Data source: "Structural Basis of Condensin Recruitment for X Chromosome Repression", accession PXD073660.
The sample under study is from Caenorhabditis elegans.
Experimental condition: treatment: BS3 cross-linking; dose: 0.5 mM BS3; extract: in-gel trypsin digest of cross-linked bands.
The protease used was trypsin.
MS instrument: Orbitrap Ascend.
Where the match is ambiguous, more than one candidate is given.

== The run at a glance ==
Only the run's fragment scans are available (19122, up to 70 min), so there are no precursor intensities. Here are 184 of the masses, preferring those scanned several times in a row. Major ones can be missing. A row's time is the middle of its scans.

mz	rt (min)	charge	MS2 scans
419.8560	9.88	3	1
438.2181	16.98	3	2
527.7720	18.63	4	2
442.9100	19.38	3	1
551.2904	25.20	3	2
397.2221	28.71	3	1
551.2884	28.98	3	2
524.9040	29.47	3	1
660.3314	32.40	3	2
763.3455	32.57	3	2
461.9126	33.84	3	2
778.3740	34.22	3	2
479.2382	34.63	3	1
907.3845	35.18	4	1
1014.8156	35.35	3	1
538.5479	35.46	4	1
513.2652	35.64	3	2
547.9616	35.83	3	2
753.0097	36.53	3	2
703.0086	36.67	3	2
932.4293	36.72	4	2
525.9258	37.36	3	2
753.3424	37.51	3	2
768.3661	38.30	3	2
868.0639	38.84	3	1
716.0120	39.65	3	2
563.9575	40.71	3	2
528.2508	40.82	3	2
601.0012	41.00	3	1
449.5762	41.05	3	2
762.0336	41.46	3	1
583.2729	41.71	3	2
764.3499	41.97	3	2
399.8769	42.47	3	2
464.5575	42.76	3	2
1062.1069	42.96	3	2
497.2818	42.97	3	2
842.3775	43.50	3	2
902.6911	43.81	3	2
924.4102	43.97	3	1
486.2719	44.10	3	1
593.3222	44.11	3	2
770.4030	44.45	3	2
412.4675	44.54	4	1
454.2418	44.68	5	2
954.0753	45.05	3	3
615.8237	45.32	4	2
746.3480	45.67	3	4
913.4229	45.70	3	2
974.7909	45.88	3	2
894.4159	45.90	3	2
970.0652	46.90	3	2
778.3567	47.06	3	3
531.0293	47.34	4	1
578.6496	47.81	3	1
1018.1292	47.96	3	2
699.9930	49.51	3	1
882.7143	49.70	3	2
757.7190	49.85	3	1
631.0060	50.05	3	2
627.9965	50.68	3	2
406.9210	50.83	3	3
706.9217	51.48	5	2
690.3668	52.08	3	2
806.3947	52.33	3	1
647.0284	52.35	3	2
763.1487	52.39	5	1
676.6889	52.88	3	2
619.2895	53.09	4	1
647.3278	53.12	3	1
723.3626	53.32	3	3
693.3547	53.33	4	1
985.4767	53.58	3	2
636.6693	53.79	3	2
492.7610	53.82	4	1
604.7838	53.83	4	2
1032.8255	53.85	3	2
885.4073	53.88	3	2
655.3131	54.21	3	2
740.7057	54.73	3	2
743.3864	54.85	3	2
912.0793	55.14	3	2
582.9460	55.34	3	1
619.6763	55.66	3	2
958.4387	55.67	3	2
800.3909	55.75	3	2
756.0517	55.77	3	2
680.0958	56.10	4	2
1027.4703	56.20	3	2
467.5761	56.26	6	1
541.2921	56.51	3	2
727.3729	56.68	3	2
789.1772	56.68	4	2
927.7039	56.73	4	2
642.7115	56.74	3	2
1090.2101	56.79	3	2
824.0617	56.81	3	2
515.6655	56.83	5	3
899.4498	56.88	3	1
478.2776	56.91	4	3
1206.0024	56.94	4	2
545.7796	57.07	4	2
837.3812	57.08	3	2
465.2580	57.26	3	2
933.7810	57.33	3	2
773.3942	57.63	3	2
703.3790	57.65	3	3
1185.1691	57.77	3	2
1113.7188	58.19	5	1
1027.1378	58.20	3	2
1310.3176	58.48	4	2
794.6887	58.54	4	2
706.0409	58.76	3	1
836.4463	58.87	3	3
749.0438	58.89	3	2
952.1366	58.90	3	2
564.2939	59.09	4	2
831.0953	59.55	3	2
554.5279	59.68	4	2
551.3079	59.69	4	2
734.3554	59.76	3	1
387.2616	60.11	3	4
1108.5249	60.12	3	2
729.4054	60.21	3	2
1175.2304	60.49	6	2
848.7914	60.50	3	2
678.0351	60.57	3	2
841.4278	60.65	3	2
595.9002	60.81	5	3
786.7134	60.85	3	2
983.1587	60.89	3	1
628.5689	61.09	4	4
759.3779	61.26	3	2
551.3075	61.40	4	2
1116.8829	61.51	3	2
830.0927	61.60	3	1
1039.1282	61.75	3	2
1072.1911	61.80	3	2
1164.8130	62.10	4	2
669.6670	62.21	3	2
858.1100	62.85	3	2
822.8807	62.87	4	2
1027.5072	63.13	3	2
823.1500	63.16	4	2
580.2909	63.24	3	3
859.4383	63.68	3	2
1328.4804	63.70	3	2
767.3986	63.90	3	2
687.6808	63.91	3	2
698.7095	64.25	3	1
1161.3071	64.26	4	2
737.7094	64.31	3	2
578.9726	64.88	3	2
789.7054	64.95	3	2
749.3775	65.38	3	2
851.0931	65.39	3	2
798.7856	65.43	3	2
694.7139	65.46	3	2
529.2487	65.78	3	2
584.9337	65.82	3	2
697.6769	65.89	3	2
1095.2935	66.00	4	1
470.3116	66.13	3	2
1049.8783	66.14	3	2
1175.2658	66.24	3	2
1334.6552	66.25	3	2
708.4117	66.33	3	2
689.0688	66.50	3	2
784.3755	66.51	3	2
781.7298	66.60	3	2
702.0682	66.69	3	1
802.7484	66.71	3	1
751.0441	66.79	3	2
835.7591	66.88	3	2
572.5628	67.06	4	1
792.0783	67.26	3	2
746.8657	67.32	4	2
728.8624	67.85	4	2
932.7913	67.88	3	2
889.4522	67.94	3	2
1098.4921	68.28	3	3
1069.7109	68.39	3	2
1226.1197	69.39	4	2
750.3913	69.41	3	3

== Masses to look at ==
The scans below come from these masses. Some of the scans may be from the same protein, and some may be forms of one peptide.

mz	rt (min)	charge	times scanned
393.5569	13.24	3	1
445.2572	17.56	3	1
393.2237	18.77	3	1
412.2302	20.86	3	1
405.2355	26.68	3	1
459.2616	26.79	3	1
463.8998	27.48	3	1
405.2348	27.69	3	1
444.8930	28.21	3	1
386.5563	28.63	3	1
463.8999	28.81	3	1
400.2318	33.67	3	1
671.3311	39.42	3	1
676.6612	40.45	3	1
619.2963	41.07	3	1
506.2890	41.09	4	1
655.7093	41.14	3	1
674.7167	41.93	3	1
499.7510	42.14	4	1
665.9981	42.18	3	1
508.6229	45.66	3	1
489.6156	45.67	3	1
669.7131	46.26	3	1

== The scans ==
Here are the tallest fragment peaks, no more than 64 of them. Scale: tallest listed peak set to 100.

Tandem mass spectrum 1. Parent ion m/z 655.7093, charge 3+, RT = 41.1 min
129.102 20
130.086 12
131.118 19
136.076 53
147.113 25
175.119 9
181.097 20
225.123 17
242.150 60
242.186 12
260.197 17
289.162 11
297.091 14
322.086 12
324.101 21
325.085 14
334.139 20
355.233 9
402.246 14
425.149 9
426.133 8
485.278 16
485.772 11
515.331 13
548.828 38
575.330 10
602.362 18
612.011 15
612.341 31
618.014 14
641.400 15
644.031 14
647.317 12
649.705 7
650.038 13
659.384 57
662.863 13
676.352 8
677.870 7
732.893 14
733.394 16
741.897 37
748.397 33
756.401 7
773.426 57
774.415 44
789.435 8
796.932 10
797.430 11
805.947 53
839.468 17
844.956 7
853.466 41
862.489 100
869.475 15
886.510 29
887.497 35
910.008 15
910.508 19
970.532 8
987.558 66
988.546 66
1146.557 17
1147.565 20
Peak identities:
147.113,y1
260.197,y2
641.400,y6
548.828,y10(2+)
677.870,y12(2+)
741.897,y13(2+)
805.947,y14(2+)
862.489,y15(2+)
575.330,y15(3+)
618.014,y16(3+)
242.150,b2
355.233,b3
869.475,b7
662.863,b11(2+)
748.397,b13(2+)
853.466,b15(2+)
910.008,b16(2+)
129.102,y1-18
130.086,y1-17
242.186,y2-18
732.893,y13-18(2+)
797.430,y14-17(2+)
225.123,b2-17
844.956,b15-17(2+)
649.705,precursor-18(3+)
650.038,precursor-17(3+)
733.394,y13-18(2+)+i
910.508,b16(2+)+i
Hits:
  LQLKQEEIRADNGPIIK (very strong)
Protein: Chromosome condensation protein dpy-27 (dpy-27, P48996)

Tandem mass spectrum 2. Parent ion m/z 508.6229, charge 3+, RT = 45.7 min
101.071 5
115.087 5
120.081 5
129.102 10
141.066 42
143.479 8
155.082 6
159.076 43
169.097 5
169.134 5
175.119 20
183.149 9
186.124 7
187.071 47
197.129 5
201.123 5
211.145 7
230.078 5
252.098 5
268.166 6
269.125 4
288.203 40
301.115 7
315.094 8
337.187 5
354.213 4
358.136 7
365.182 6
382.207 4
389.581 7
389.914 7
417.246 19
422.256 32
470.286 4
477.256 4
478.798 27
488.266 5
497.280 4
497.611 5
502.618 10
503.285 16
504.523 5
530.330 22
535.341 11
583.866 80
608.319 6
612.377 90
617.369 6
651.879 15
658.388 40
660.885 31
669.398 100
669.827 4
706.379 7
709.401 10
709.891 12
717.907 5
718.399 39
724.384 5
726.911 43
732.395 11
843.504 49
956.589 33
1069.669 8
Peak identities:
175.119,y1
288.203,y2
417.246,y3
530.330,y4
658.388,y5
843.504,y6
422.256,y6(2+)
956.589,y7
478.798,y7(2+)
1069.669,y8
535.341,y8(2+)
583.866,y9(2+)
612.377,y10(2+)
669.398,y11(2+)
726.911,y12(2+)
187.071,b2
301.115,b3
358.136,b4
470.286,y7-17(2+)
660.885,y11-17(2+)
717.907,y12-18(2+)
718.399,y12-17(2+)
159.076,a2
502.618,precursor-18(3+)
155.082,GP internal
183.149,PI-28 internal
211.145,PI internal
230.078,DN internal
268.166,GPI internal
269.125,NGP internal
382.207,NGPI internal
101.071,imm Q
Hits:
  ADNGPIIK[+57.0215]QLEIR (strong)
Protein: Chromosome condensation protein dpy-27 (dpy-27, P48996)

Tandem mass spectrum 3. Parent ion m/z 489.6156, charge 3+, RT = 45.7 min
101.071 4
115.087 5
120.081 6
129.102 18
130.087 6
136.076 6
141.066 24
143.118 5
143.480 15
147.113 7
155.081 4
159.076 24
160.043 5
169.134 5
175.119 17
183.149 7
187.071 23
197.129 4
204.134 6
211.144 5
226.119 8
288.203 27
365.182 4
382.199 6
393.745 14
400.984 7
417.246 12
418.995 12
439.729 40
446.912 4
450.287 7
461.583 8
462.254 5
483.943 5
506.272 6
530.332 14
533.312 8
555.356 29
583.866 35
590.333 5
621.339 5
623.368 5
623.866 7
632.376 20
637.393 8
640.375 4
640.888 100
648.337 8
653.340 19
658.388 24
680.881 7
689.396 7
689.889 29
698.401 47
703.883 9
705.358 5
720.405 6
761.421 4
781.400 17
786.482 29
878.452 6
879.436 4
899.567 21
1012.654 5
Relative to scan 2, the neutral mass is about 57.02 Da lighter. The peaks in common include that scan's b2, y1, y2, y3, y4 and y5. Moved by the same mass, divided by the ion's charge: that scan's y6 to 786.482, y6(2+) to 393.745, y7 to 899.567, y7(2+) to 450.287, y8 to 1012.654.
Peak identities:
175.119,y1
288.203,y2
417.246,y3
530.332,y4
658.388,y5
786.482,y6
393.745,y6(2+)
899.567,y7
450.287,y7(2+)
1012.654,y8
555.356,y9(2+)
583.866,y10(2+)
640.888,y11(2+)
698.401,y12(2+)
187.071,b2
640.375,y5-18
632.376,y11-17(2+)
689.396,y12-18(2+)
689.889,y12-17(2+)
159.076,a2
483.943,precursor-17(3+)
155.081,GP internal
183.149,PI-28 internal
211.144,PI internal
101.071,imm Q
Hits:
  ADNGPIIKQLEIR (very strong)
Protein: Chromosome condensation protein dpy-27 (dpy-27, P48996)

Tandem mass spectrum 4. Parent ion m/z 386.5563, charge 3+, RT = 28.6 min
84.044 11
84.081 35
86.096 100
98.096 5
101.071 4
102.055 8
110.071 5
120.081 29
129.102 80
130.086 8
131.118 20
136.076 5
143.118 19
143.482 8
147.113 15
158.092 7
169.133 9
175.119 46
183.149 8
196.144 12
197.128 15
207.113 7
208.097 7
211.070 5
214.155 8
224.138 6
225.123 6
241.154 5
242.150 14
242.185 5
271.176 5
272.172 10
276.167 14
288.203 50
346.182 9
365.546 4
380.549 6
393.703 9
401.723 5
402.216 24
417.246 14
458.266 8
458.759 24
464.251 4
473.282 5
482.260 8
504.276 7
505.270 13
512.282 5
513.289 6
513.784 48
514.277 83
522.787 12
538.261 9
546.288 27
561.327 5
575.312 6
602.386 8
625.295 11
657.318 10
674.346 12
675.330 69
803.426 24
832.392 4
Compared with scan 1, the neutral mass is about 807.46 Da lighter. The peaks in common include that scan's b2. Shifted by that mass, divided by the ion's charge: that scan's y14(2+) to 402.216 (y6(2+) here), y15(2+) to 458.759 (y7(2+) here).
Peak identities:
175.119,y1
288.203,y2
417.246,y3
546.288,y4
675.330,y5
803.426,y6
402.216,y6(2+)
458.759,y7(2+)
522.787,y8(2+)
242.150,b2
158.092,y1-17
271.176,y2-17
657.318,y5-18
393.703,y6-17(2+)
513.784,y8-18(2+)
514.277,y8-17(2+)
224.138,b2-18
225.123,b2-17
214.155,a2
380.549,precursor-18(3+)
242.185,LK internal
84.044,imm E-18
84.081,imm K-17
86.096,imm L/I
101.071,imm Q
102.055,imm E
Hits:
  LQLKQ[+0.9840]EEIR (very strong)
Protein: Chromosome condensation protein dpy-27 (dpy-27, P48996)

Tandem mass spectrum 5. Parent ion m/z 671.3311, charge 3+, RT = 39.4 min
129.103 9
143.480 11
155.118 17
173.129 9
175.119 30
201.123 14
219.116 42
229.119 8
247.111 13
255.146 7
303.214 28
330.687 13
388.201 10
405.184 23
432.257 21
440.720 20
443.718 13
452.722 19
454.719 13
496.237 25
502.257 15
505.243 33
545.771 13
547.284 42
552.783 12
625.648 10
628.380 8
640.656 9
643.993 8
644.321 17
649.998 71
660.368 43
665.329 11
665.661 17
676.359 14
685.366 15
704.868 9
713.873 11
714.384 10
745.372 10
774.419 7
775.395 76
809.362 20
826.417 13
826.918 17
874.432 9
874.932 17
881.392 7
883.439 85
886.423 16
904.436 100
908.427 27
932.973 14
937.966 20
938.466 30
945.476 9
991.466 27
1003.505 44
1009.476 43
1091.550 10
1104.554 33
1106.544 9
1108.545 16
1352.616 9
Peak identities:
175.119,y1
303.214,y2
432.257,y3
547.284,y4
660.368,y5
330.687,y5(2+)
775.395,y6
388.201,y6(2+)
904.436,y7
452.722,y7(2+)
1003.505,y8
502.257,y8(2+)
1104.554,y9
552.783,y9(2+)
826.417,y13(2+)
883.439,y14(2+)
932.973,y15(2+)
247.111,b2
809.362,b6
405.184,b6(2+)
908.427,b7
454.719,b7(2+)
1009.476,b8
505.243,b8(2+)
1108.545,b9
1352.616,b11
886.423,y7-18
443.718,y7-18(2+)
874.432,y14-18(2+)
874.932,y14-17(2+)
945.476,b8-64
991.466,b8-18
496.237,b8-18(2+)
545.771,b9-18(2+)
219.116,a2
649.998,precursor-64(3+)
665.329,precursor-18(3+)
665.661,precursor-17(3+)
173.129,VT-28 internal
201.123,VT internal
229.119,EV internal
826.918,y13(2+)+i
Hits:
  M[+15.9949]VNYREVTVEDLDEKR (very strong)
Protein: Chromosome condensation protein dpy-27 (dpy-27, P48996)

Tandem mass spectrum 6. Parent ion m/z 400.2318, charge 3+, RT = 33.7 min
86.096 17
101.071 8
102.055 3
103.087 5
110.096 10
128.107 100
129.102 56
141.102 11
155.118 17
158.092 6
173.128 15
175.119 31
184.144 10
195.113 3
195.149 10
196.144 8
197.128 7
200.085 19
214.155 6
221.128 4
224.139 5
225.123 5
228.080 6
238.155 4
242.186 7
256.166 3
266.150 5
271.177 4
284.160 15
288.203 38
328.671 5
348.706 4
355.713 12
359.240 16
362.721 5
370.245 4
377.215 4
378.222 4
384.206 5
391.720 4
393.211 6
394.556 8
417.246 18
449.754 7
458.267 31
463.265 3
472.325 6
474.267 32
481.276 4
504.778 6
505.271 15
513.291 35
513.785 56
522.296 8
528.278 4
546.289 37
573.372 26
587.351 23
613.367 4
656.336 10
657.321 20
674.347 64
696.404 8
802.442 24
Relative to scan 4, the neutral mass is about 41.03 Da heavier. Shared peaks include scan 4's y1, y2, y3 and y4.
Peak identities:
175.119,y1
288.203,y2
417.246,y3
546.289,y4
674.347,y5
802.442,y6
458.267,y7(2+)
522.296,y8(2+)
284.160,b2
391.720,b6(2+)
158.092,y1-17
271.177,y2-17
528.278,y4-18
656.336,y5-18
657.321,y5-17
328.671,y5-18(2+)
393.211,y6-17(2+)
449.754,y7-17(2+)
513.291,y8-18(2+)
513.785,y8-17(2+)
266.150,b2-18
128.107,a1
256.166,a2
394.556,precursor-17(3+)
242.186,LK internal
370.245,QLK internal
86.096,imm L/I
101.071,imm Q
102.055,imm E
Hits:
  [+42.0106]-LQLKQEEIR (strong)
Protein: Chromosome condensation protein dpy-27 (dpy-27, P48996)

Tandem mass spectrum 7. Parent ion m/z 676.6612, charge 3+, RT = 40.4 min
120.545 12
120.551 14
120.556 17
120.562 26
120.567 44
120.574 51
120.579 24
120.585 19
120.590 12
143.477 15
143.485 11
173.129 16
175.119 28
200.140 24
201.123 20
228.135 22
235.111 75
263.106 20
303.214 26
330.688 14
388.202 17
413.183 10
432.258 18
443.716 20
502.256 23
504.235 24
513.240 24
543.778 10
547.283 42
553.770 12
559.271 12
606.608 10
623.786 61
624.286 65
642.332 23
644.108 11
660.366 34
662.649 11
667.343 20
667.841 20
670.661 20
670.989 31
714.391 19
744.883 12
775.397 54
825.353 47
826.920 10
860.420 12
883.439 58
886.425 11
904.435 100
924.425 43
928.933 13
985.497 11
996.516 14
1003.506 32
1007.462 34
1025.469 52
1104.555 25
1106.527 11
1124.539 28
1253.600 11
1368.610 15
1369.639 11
Against scan 5, the neutral mass is about 15.99 Da heavier. Shared peaks include scan 5's y5(2+), y6, y6(2+), y7, y8, y8(2+), y9 and y14(2+). Moved by the same mass, divided by the ion's charge: scan 5's b2 to 263.106, b6 to 825.353, b6(2+) to 413.183, b7 to 924.425, b8 to 1025.469.
Peak identities:
175.119,y1
303.214,y2
432.258,y3
547.283,y4
660.366,y5
330.688,y5(2+)
775.397,y6
388.202,y6(2+)
904.435,y7
1003.506,y8
502.256,y8(2+)
1104.555,y9
744.883,y12(2+)
883.439,y14(2+)
263.106,b2
825.353,b6
413.183,b6(2+)
924.425,b7
1025.469,b8
513.240,b8(2+)
1124.539,b9
1368.610,b11
886.425,y7-18
443.716,y7-18(2+)
985.497,y8-18
543.778,y9-18(2+)
1007.462,b8-18
504.235,b8-18(2+)
1106.527,b9-18
553.770,b9-18(2+)
235.111,a2
670.661,precursor-18(3+)
670.989,precursor-17(3+)
173.129,VT-28 internal
201.123,VT internal
Hits:
  M[+31.9898]VNYREVTVEDLDEKR (strong)
Protein: Chromosome condensation protein dpy-27 (dpy-27, P48996)

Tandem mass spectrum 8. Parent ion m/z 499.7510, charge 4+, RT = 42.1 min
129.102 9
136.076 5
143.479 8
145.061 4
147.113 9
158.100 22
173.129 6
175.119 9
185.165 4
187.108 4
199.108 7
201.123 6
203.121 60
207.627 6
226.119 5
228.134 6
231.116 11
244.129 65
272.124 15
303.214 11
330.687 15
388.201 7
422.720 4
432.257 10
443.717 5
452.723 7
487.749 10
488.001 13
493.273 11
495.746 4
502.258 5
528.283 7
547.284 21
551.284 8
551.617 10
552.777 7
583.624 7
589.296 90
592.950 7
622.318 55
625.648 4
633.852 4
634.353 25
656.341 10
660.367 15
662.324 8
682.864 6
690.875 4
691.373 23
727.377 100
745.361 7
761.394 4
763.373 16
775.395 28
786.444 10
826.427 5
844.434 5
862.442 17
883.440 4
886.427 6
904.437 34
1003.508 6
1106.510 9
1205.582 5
Compared with scan 5, this peptide measures about 16.00 Da lighter. Shared peaks include scan 5's y6, y6(2+), y7, y7(2+), y8, y8(2+), y9(2+) and y14(2+). Moved by the same mass: scan 5's b2 to 231.116.
Peak identities:
175.119,y1
303.214,y2
432.257,y3
547.284,y4
660.367,y5
330.687,y5(2+)
775.395,y6
388.201,y6(2+)
904.437,y7
452.723,y7(2+)
1003.508,y8
502.258,y8(2+)
552.777,y9(2+)
551.284,y13(3+)
883.440,y14(2+)
589.296,y14(3+)
622.318,y15(3+)
231.116,b2
207.627,y3-18(2+)
886.427,y7-18
443.717,y7-18(2+)
203.121,a2
173.129,VT-28 internal
201.123,VT internal
136.076,imm Y
551.617,y13(3+)+i
Hits:
  MVNYREVTVEDLDEKR (very strong)
Protein: Chromosome condensation protein dpy-27 (dpy-27, P48996)

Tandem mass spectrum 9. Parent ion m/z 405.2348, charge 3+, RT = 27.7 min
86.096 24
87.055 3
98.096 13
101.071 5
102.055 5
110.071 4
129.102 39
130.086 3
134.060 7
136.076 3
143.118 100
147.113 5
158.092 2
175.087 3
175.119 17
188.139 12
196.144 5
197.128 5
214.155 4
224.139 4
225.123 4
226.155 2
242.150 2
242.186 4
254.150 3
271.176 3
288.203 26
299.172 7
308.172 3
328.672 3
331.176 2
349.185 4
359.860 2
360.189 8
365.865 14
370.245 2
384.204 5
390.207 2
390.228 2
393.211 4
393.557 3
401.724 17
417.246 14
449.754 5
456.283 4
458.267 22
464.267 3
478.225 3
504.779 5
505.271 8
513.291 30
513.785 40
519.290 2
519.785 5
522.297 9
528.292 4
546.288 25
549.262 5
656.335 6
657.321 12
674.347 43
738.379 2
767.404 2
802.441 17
Compared with scan 6, the neutral mass is about 15.01 Da heavier. The peaks in common include that scan's y1, y2, y3, y4, y5, y6, y7(2+) and y8(2+). Shifted by that mass: scan 6's b2 to 299.172.
Peak identities:
175.119,y1
288.203,y2
417.246,y3
546.288,y4
674.347,y5
802.441,y6
401.724,y6(2+)
458.267,y7(2+)
522.297,y8(2+)
299.172,b2
158.092,y1-17
656.335,y5-18
657.321,y5-17
328.672,y5-18(2+)
393.211,y6-17(2+)
449.754,y7-17(2+)
513.291,y8-18(2+)
513.785,y8-17(2+)
390.228,b6-18(2+)
143.118,a1
271.176,a2
214.155,QL-28 internal
242.150,QL internal
242.186,LK internal
370.245,QLK internal
86.096,imm L/I
101.071,imm Q
102.055,imm E
Hits:
  [+57.0215]-LQLKQEEIR (strong)
Protein: Chromosome condensation protein dpy-27 (dpy-27, P48996)

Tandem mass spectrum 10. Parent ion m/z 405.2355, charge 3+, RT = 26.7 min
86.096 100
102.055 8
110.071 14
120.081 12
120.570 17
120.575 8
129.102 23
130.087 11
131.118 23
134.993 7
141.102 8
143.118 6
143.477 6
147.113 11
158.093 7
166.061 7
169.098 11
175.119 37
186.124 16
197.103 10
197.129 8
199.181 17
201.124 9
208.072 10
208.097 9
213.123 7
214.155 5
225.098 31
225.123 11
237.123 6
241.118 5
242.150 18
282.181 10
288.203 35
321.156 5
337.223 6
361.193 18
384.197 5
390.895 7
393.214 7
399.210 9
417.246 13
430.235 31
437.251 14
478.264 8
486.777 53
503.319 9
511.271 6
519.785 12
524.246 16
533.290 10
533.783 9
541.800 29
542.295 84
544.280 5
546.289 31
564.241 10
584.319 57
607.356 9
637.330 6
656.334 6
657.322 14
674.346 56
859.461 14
Same precursor as scan 9. A modification may sit on another residue here, which would move the fragments between the two sites. Recurring here: scan 9's y1, y2, y3, y4 and y5.
Peak identities:
175.119,y1
288.203,y2
417.246,y3
546.289,y4
674.346,y5
859.461,y6
430.235,y6(2+)
486.777,y7(2+)
242.150,b2
158.093,y1-17
656.334,y5-18
657.322,y5-17
478.264,y7-17(2+)
541.800,y8-18(2+)
542.295,y8-17(2+)
225.123,b2-17
337.223,b3-18
214.155,a2
86.096,imm L/I
102.055,imm E
Hits:
  LQLK[+57.0215]QEEIR (strong)
Protein: Chromosome condensation protein dpy-27 (dpy-27, P48996)

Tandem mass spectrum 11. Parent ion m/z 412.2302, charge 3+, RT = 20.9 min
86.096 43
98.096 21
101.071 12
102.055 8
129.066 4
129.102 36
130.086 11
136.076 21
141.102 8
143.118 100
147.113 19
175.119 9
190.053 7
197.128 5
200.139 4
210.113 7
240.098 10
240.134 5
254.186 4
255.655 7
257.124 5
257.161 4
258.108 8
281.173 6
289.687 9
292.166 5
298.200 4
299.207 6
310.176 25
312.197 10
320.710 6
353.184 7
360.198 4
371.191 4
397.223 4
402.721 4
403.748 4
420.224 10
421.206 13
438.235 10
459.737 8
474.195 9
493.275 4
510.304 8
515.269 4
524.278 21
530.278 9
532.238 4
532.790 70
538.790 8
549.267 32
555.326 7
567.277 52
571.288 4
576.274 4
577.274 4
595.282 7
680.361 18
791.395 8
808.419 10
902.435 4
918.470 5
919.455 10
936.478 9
Peak identities:
147.113,y1
310.176,y2
438.235,y3
567.277,y4
680.361,y5
808.419,y6
936.478,y7
532.790,y8(2+)
299.207,b2
555.326,b4
129.102,y1-18
130.086,y1-17
292.166,y2-18
420.224,y3-18
421.206,y3-17
549.267,y4-18
791.395,y6-17
918.470,y7-18
919.455,y7-17
459.737,y7-18(2+)
524.278,y8-17(2+)
141.102,b2-18(2+)
143.118,a1
240.098,EQ-18 internal
257.124,QQ internal
257.161,KQ internal
258.108,EQ internal
353.184,QIE-18 internal
371.191,QIE internal
86.096,imm L/I
101.071,imm Q
102.055,imm E
136.076,imm Y
Hits:
  [+57.0215]-IKQQIEQYK (moderate)
Protein: Chromosome condensation protein dpy-27 (dpy-27, P48996), if the peptide is right

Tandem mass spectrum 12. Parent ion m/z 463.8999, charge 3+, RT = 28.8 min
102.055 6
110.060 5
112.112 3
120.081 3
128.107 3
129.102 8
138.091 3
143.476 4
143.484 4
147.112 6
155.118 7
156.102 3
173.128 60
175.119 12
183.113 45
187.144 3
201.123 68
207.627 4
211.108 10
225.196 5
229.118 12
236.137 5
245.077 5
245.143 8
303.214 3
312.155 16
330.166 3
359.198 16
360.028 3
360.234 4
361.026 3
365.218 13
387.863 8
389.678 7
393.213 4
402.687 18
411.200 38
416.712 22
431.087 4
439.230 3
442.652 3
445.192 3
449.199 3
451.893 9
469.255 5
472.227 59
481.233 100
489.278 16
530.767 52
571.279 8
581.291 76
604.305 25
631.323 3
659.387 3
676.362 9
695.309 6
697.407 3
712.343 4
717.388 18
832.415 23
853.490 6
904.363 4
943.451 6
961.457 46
Peak identities:
175.119,y1
360.234,y2
489.278,y3
245.143,y3(2+)
604.305,y4
717.388,y5
359.198,y5(2+)
832.415,y6
416.712,y6(2+)
961.457,y7
481.233,y7(2+)
530.767,y8(2+)
581.291,y9(2+)
387.863,y9(3+)
229.118,b2
330.166,b3
236.137,y3-18(2+)
943.451,y7-18
472.227,y7-18(2+)
211.108,b2-18
312.155,b3-18
102.055,a1
201.123,a2
245.077,ED internal
445.192,TVED internal
Hits:
  EVTVEDLDEK[+57.0215]R (weak)
  EVTVEDLDE[+57.0215]KR (very weak)
The fragments leave the site open.
Protein: Chromosome condensation protein dpy-27 (dpy-27, P48996), if the peptide is right

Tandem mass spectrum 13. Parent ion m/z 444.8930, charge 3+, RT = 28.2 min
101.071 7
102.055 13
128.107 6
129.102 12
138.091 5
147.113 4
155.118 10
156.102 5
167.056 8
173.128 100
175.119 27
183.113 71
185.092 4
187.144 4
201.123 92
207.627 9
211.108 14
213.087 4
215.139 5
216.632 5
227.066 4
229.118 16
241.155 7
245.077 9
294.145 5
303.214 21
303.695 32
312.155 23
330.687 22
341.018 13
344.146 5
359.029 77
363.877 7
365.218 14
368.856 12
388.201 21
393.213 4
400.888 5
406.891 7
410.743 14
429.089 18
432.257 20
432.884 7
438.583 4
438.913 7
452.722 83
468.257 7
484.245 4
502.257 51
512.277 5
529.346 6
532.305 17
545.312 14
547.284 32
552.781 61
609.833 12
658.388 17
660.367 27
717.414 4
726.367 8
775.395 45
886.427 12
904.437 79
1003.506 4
Compared with scan 8, the neutral mass is about 663.32 Da lighter. Recurring here: scan 8's y5(2+), y6, y6(2+), y7, y7(2+), y8, y8(2+) and y9(2+).
Peak identities:
175.119,y1
303.214,y2
432.257,y3
216.632,y3(2+)
547.284,y4
660.367,y5
330.687,y5(2+)
775.395,y6
388.201,y6(2+)
904.437,y7
452.722,y7(2+)
1003.506,y8
502.257,y8(2+)
552.781,y9(2+)
368.856,y9(3+)
229.118,b2
207.627,y3-18(2+)
886.427,y7-18
211.108,b2-18
312.155,b3-18
102.055,a1
201.123,a2
227.066,ED-18 internal
245.077,ED internal
344.146,VED internal
Hits:
  EVTVEDLDEKR (very strong)
Protein: Chromosome condensation protein dpy-27 (dpy-27, P48996)

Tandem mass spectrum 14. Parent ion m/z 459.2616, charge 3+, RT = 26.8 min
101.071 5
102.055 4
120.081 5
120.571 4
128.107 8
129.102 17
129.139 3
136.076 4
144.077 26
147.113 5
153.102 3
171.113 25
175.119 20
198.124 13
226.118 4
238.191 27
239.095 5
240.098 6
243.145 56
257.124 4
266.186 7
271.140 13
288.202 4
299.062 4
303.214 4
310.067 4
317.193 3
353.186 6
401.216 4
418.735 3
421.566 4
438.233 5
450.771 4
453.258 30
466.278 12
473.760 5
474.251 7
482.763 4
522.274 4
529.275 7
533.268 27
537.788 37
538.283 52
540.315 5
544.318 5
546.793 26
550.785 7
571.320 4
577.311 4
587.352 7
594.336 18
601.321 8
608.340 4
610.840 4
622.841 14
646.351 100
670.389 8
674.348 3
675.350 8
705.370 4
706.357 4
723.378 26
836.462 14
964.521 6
Peak identities:
175.119,y1
303.214,y2
466.278,y3
594.336,y4
723.378,y5
836.462,y6
418.735,y6(2+)
964.521,y7
482.763,y7(2+)
546.793,y8(2+)
610.840,y9(2+)
540.315,b4
577.311,y4-17
705.370,y5-18
706.357,y5-17
353.186,y5-18(2+)
473.760,y7-18(2+)
474.251,y7-17(2+)
537.788,y8-18(2+)
538.283,y8-17(2+)
266.186,b2-18
128.107,a1
453.258,precursor-18(3+)
257.124,QQ internal
101.071,imm Q
102.055,imm E
136.076,imm Y
Hits:
  [+42.0106]-IKQQIEQYKR (strong)
Protein: Chromosome condensation protein dpy-27 (dpy-27, P48996)

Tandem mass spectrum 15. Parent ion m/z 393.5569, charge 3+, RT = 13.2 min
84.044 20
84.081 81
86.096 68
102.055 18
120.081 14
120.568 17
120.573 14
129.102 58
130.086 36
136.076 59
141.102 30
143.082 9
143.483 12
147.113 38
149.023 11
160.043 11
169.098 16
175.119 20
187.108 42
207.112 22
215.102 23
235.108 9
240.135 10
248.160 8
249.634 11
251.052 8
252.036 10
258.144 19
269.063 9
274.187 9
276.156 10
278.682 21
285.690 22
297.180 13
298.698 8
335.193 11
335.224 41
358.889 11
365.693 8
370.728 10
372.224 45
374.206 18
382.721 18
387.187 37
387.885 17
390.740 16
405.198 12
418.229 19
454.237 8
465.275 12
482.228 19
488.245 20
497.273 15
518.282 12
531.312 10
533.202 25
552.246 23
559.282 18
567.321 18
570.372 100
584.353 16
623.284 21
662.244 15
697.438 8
Peak identities:
147.113,y1
248.160,y2
335.193,y3
482.228,y4
497.273,y8(2+)
584.353,b4
697.438,b5
129.102,y1-18
130.086,y1-17
418.229,y4-64
531.312,y5-64
465.275,y8-64(2+)
454.237,b3-17
567.321,b4-17
372.224,precursor-64(3+)
387.885,precursor-17(3+)
84.044,imm E-18
84.081,imm K-17
86.096,imm L/I
102.055,imm E
Hits:
  K[+57.0215]RELIM[+15.9949]STK (weak)
  [+57.0215]-KRELIM[+15.9949]STK (very weak)
The fragments leave the site open.
Protein: Chromosome condensation protein dpy-27 (dpy-27, P48996), if the peptide is right

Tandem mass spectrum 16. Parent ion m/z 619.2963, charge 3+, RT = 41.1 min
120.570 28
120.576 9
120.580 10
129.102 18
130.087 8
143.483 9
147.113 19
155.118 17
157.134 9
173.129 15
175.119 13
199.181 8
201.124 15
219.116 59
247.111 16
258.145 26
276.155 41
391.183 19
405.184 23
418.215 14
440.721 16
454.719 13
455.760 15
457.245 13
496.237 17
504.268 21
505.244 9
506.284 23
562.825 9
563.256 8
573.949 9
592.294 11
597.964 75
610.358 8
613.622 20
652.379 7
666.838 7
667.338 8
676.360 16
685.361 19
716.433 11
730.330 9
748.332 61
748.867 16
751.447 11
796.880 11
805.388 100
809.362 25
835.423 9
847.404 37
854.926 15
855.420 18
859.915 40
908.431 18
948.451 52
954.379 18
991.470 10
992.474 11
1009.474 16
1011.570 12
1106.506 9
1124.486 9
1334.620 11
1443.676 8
Against scan 5, the neutral mass is about 156.10 Da lighter. The peaks in common include scan 5's b2, b6, b6(2+), b7, b7(2+), b8 and b8(2+). Moved by the same mass: that scan's y2 to 147.113 (y1 here), y3 to 276.155 (y2 here), y4 to 391.183 (y3 here), y5 to 504.268 (y4 here), y7 to 748.332 (y6 here).
Peak identities:
147.113,y1
276.155,y2
391.183,y3
504.268,y4
748.332,y6
847.404,y7
948.451,y8
666.838,y11(2+)
805.388,y13(2+)
854.926,y14(2+)
247.111,b2
809.362,b6
405.184,b6(2+)
908.431,b7
454.719,b7(2+)
1009.474,b8
505.244,b8(2+)
129.102,y1-18
130.087,y1-17
258.145,y2-18
730.330,y6-18
796.880,y13-17(2+)
991.470,b8-18
496.237,b8-18(2+)
219.116,a2
597.964,precursor-64(3+)
613.622,precursor-17(3+)
173.129,VT-28 internal
201.124,VT internal
563.256,NYRE internal
667.338,y11(2+)+i
992.474,b8-18+i
Hits:
  M[+15.9949]VNYREVTVEDLDEK (very strong)
Protein: Chromosome condensation protein dpy-27 (dpy-27, P48996)

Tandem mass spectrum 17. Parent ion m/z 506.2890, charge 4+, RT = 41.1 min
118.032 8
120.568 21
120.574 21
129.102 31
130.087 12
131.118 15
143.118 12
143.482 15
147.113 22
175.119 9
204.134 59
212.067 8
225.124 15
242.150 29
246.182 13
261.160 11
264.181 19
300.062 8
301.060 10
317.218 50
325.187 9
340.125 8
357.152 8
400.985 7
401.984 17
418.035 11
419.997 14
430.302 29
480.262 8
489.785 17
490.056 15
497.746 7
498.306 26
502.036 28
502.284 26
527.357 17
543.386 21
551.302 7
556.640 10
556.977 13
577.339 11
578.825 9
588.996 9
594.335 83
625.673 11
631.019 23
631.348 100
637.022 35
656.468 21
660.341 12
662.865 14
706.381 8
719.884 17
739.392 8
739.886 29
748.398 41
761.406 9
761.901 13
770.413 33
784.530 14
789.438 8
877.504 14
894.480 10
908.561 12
Peak identities: none made
Hits: no confident match

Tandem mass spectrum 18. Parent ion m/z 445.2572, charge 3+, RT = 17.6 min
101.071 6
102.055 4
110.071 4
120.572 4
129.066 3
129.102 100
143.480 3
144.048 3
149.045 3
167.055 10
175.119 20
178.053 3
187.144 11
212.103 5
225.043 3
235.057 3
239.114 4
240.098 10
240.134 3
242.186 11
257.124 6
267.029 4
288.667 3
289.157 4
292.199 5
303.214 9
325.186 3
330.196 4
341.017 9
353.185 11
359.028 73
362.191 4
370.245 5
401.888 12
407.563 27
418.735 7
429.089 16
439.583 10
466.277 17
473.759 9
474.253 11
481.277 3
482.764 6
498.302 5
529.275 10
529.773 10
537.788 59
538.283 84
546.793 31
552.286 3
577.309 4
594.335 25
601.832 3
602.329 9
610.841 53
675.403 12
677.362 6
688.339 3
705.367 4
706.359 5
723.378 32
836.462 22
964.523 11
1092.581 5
Relative to scan 14, this peptide measures about 42.01 Da lighter. The peaks in common include that scan's y4, y5, y6, y6(2+), y7, y7(2+), y8(2+) and y9(2+). Moved by the same mass: that scan's b4 to 498.302.
Peak identities:
175.119,y1
303.214,y2
466.277,y3
594.335,y4
723.378,y5
362.191,y5(2+)
836.462,y6
418.735,y6(2+)
964.523,y7
482.764,y7(2+)
1092.581,y8
546.793,y8(2+)
610.841,y9(2+)
407.563,y9(3+)
242.186,b2
370.245,b3
498.302,b4
577.309,y4-17
289.157,y4-17(2+)
705.367,y5-18
353.185,y5-18(2+)
473.759,y7-18(2+)
474.253,y7-17(2+)
537.788,y8-18(2+)
538.283,y8-17(2+)
601.832,y9-18(2+)
602.329,y9-17(2+)
481.277,b4-17
439.583,precursor-17(3+)
257.124,QQ internal
101.071,imm Q
102.055,imm E
Hits:
  IKQQIEQYKR (very strong)
Protein: Chromosome condensation protein dpy-27 (dpy-27, P48996)

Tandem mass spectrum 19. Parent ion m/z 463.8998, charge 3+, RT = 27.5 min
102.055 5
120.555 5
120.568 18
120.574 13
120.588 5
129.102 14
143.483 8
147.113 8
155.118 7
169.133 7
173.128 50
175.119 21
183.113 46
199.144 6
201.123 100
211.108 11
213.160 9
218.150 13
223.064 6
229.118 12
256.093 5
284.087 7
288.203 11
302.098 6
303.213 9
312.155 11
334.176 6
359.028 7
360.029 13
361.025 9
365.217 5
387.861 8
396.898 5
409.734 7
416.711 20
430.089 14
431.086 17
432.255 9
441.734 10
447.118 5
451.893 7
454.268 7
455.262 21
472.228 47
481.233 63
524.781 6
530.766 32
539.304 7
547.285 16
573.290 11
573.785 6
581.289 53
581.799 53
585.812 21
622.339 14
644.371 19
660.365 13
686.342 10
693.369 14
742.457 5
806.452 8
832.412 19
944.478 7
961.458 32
Compared with scan 13, the neutral mass is about 57.02 Da heavier. Recurring here: scan 13's b2, y1, y2, y3, y4 and y5. Shifted by that mass, divided by the ion's charge: that scan's y6 to 832.412, y6(2+) to 416.711, y7 to 961.458, y7(2+) to 481.233, y8(2+) to 530.766.
Peak identities:
175.119,y1
303.213,y2
432.255,y3
547.285,y4
660.365,y5
832.412,y6
416.711,y6(2+)
961.458,y7
481.233,y7(2+)
530.766,y8(2+)
581.289,y9(2+)
387.861,y9(3+)
229.118,b2
472.228,y7-18(2+)
211.108,b2-18
312.155,b3-18
102.055,a1
201.123,a2
284.087,ED[+57.0215]-18 internal
302.098,ED[+57.0215] internal
Hits:
  EVTVED[+57.0215]LDEKR (strong)
Protein: Chromosome condensation protein dpy-27 (dpy-27, P48996)

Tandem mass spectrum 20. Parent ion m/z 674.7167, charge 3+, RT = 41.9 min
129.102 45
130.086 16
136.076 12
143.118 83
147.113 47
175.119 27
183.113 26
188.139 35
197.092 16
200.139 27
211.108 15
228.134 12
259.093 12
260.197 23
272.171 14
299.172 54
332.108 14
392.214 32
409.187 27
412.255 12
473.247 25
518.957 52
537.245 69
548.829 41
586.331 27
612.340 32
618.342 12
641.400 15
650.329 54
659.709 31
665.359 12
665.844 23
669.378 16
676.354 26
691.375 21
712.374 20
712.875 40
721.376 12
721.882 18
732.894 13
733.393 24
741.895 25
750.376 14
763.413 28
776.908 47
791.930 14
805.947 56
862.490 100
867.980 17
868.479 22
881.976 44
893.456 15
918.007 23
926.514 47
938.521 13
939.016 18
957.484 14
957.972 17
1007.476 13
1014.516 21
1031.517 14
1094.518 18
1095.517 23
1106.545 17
Compared with scan 1, the neutral mass is about 57.02 Da heavier. The peaks in common include scan 1's y1, y2, y6, y10(2+), y13(2+), y14(2+) and y15(2+). Shifted by that mass, divided by the ion's charge: that scan's b2 to 299.172, b3 to 412.255, b11(2+) to 691.375, b13(2+) to 776.908, b15(2+) to 881.976.
Peak identities:
147.113,y1
260.197,y2
641.400,y6
548.829,y10(2+)
741.895,y13(2+)
805.947,y14(2+)
862.490,y15(2+)
926.514,y16(2+)
299.172,b2
412.255,b3
691.375,b11(2+)
776.908,b13(2+)
881.976,b15(2+)
938.521,b16(2+)
129.102,y1-18
130.086,y1-17
732.894,y13-18(2+)
733.393,y13-17(2+)
918.007,y16-17(2+)
143.118,a1
259.093,EE internal
939.016,b16(2+)+i
Hits:
  [+57.0215]-LQLKQEEIRADNGPIIK (strong)
Protein: Chromosome condensation protein dpy-27 (dpy-27, P48996)

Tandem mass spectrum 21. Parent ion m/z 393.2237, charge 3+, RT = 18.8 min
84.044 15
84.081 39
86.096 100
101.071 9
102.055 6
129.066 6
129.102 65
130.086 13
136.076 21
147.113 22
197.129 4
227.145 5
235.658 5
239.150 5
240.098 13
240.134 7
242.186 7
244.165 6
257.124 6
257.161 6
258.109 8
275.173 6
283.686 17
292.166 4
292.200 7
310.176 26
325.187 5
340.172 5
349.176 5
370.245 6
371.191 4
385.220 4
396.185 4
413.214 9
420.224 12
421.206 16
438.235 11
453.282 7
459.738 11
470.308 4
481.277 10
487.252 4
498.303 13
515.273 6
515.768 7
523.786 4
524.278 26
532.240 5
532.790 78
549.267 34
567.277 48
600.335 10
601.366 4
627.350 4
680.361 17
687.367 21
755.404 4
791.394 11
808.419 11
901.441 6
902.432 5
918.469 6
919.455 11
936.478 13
Relative to scan 18, this peptide measures about 156.10 Da lighter. The peaks in common include that scan's b2, b3 and b4. Shifted by that mass: scan 18's y2 to 147.113 (y1 here), y3 to 310.176 (y2 here), y4 to 438.235 (y3 here), y5 to 567.277 (y4 here), y6 to 680.361 (y5 here).
Peak identities:
147.113,y1
310.176,y2
438.235,y3
567.277,y4
680.361,y5
808.419,y6
936.478,y7
532.790,y8(2+)
242.186,b2
370.245,b3
498.303,b4
129.102,y1-18
130.086,y1-17
292.166,y2-18
420.224,y3-18
421.206,y3-17
549.267,y4-18
791.394,y6-17
918.469,y7-18
919.455,y7-17
459.738,y7-18(2+)
523.786,y8-18(2+)
524.278,y8-17(2+)
481.277,b4-17
470.308,a4
240.098,EQ-18 internal
257.124,QQ internal
257.161,KQ internal
258.109,EQ internal
371.191,QIE internal
385.220,KQQ internal
84.044,imm E-18
84.081,imm K-17
86.096,imm L/I
101.071,imm Q
102.055,imm E
136.076,imm Y
Hits:
  IKQQIEQYK (very strong)
Protein: Chromosome condensation protein dpy-27 (dpy-27, P48996)

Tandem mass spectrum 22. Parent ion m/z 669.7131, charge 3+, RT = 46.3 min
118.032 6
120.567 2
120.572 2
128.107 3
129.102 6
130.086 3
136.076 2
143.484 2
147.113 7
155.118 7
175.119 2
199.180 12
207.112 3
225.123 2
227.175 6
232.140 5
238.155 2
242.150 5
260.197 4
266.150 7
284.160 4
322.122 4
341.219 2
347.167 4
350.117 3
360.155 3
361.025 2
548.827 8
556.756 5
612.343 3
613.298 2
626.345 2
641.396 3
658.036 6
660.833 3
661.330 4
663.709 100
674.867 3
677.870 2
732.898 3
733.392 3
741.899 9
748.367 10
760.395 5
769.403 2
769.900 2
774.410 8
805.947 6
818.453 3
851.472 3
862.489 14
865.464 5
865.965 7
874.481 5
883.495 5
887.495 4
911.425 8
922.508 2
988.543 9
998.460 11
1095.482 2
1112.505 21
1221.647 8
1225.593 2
Compared with scan 20, this peptide measures about 15.01 Da lighter. The peaks in common include scan 20's y1, y2, y6, y10(2+), y13(2+), y14(2+) and y15(2+). Moved by the same mass, divided by the ion's charge: scan 20's b2 to 284.160, b13(2+) to 769.403.
Peak identities:
147.113,y1
260.197,y2
641.396,y6
548.827,y10(2+)
677.870,y12(2+)
741.899,y13(2+)
805.947,y14(2+)
862.489,y15(2+)
284.160,b2
769.403,b13(2+)
129.102,y1-18
130.086,y1-17
732.898,y13-18(2+)
733.392,y13-17(2+)
266.150,b2-18
674.867,b11-18(2+)
760.395,b13-18(2+)
865.464,b15-18(2+)
865.965,b15-17(2+)
922.508,b16-17(2+)
128.107,a1
663.709,precursor-18(3+)
199.180,II-28 internal
227.175,II internal
242.150,QL internal
769.900,b13(2+)+i
Hits:
  [+42.0106]-LQLKQEEIRADNGPIIK (moderate)
Protein: Chromosome condensation protein dpy-27 (dpy-27, P48996), if the peptide is right

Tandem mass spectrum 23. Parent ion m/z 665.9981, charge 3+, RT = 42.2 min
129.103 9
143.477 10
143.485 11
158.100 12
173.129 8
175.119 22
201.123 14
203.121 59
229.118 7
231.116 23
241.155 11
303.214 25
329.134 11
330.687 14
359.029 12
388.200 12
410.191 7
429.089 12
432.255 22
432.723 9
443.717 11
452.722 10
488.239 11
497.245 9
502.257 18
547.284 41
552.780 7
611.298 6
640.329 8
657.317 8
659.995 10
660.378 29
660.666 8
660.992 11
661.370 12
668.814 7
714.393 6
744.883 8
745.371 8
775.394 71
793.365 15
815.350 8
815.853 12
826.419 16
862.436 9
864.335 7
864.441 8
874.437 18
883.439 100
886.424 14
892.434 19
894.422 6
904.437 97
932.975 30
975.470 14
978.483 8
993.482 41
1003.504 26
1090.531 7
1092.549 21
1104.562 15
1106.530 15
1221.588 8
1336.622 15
The same neutral mass as scan 8, at another charge and at about the same time. Shared peaks include that scan's y6, y6(2+), y7, y7(2+), y8, y8(2+), y9(2+) and y14(2+).
Peak identities:
175.119,y1
303.214,y2
432.255,y3
547.284,y4
330.687,y5(2+)
775.394,y6
388.200,y6(2+)
904.437,y7
452.722,y7(2+)
1003.504,y8
502.257,y8(2+)
1104.562,y9
552.780,y9(2+)
744.883,y12(2+)
826.419,y13(2+)
883.439,y14(2+)
932.975,y15(2+)
231.116,b2
793.365,b6
892.434,b7
993.482,b8
497.245,b8(2+)
1092.549,b9
1221.588,b10
611.298,b10(2+)
1336.622,b11
668.814,b11(2+)
886.424,y7-18
443.717,y7-18(2+)
975.470,b8-18
488.239,b8-18(2+)
203.121,a2
864.441,a7
659.995,precursor-18(3+)
173.129,VT-28 internal
201.123,VT internal
229.118,EV internal
Hits:
  MVNYREVTVEDLDEKR (very strong)
Protein: Chromosome condensation protein dpy-27 (dpy-27, P48996)

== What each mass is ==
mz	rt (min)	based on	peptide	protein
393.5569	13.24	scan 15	K[+57.0215]RELIM[+15.9949]STK (uncertain)	dpy-27, if the peptide is right
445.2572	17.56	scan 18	IKQQIEQYKR	dpy-27
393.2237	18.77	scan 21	IKQQIEQYK	dpy-27
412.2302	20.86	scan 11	[+57.0215]-IKQQIEQYK (uncertain)	dpy-27, if the peptide is right
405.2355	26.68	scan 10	LQLK[+57.0215]QEEIR	dpy-27
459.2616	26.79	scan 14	[+42.0106]-IKQQIEQYKR	dpy-27
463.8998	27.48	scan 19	EVTVED[+57.0215]LDEKR	dpy-27
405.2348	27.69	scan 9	[+57.0215]-LQLKQEEIR	dpy-27
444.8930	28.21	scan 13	EVTVEDLDEKR	dpy-27
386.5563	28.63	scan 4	LQLKQ[+0.9840]EEIR	dpy-27
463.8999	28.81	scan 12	EVTVEDLDEK[+57.0215]R (only a guess)	dpy-27, if the peptide is right
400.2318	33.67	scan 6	[+42.0106]-LQLKQEEIR	dpy-27
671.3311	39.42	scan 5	M[+15.9949]VNYREVTVEDLDEKR	dpy-27
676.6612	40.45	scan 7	M[+31.9898]VNYREVTVEDLDEKR	dpy-27
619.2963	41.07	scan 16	M[+15.9949]VNYREVTVEDLDEK	dpy-27
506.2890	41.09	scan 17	not assigned	-
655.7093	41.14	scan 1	LQLKQEEIRADNGPIIK	dpy-27
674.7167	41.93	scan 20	[+57.0215]-LQLKQEEIRADNGPIIK	dpy-27
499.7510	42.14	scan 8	MVNYREVTVEDLDEKR	dpy-27
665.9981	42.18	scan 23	MVNYREVTVEDLDEKR	dpy-27
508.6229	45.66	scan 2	ADNGPIIK[+57.0215]QLEIR	dpy-27
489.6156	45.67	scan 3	ADNGPIIKQLEIR	dpy-27
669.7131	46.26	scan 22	[+42.0106]-LQLKQEEIRADNGPIIK (uncertain)	dpy-27, if the peptide is right

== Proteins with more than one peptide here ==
- Scans 1, 2, 3, 4, 5, 6, 7, 8, 9, 10, 13, 14, 16, 18, 19, 20, 21 and 23: 8 peptides of Chromosome condensation protein dpy-27 (dpy-27, P48996). These scans cover residues 807-828, 857-872 and 892-901 of its 1469 residues. Scans 11, 12, 15 and 22 may belong here too.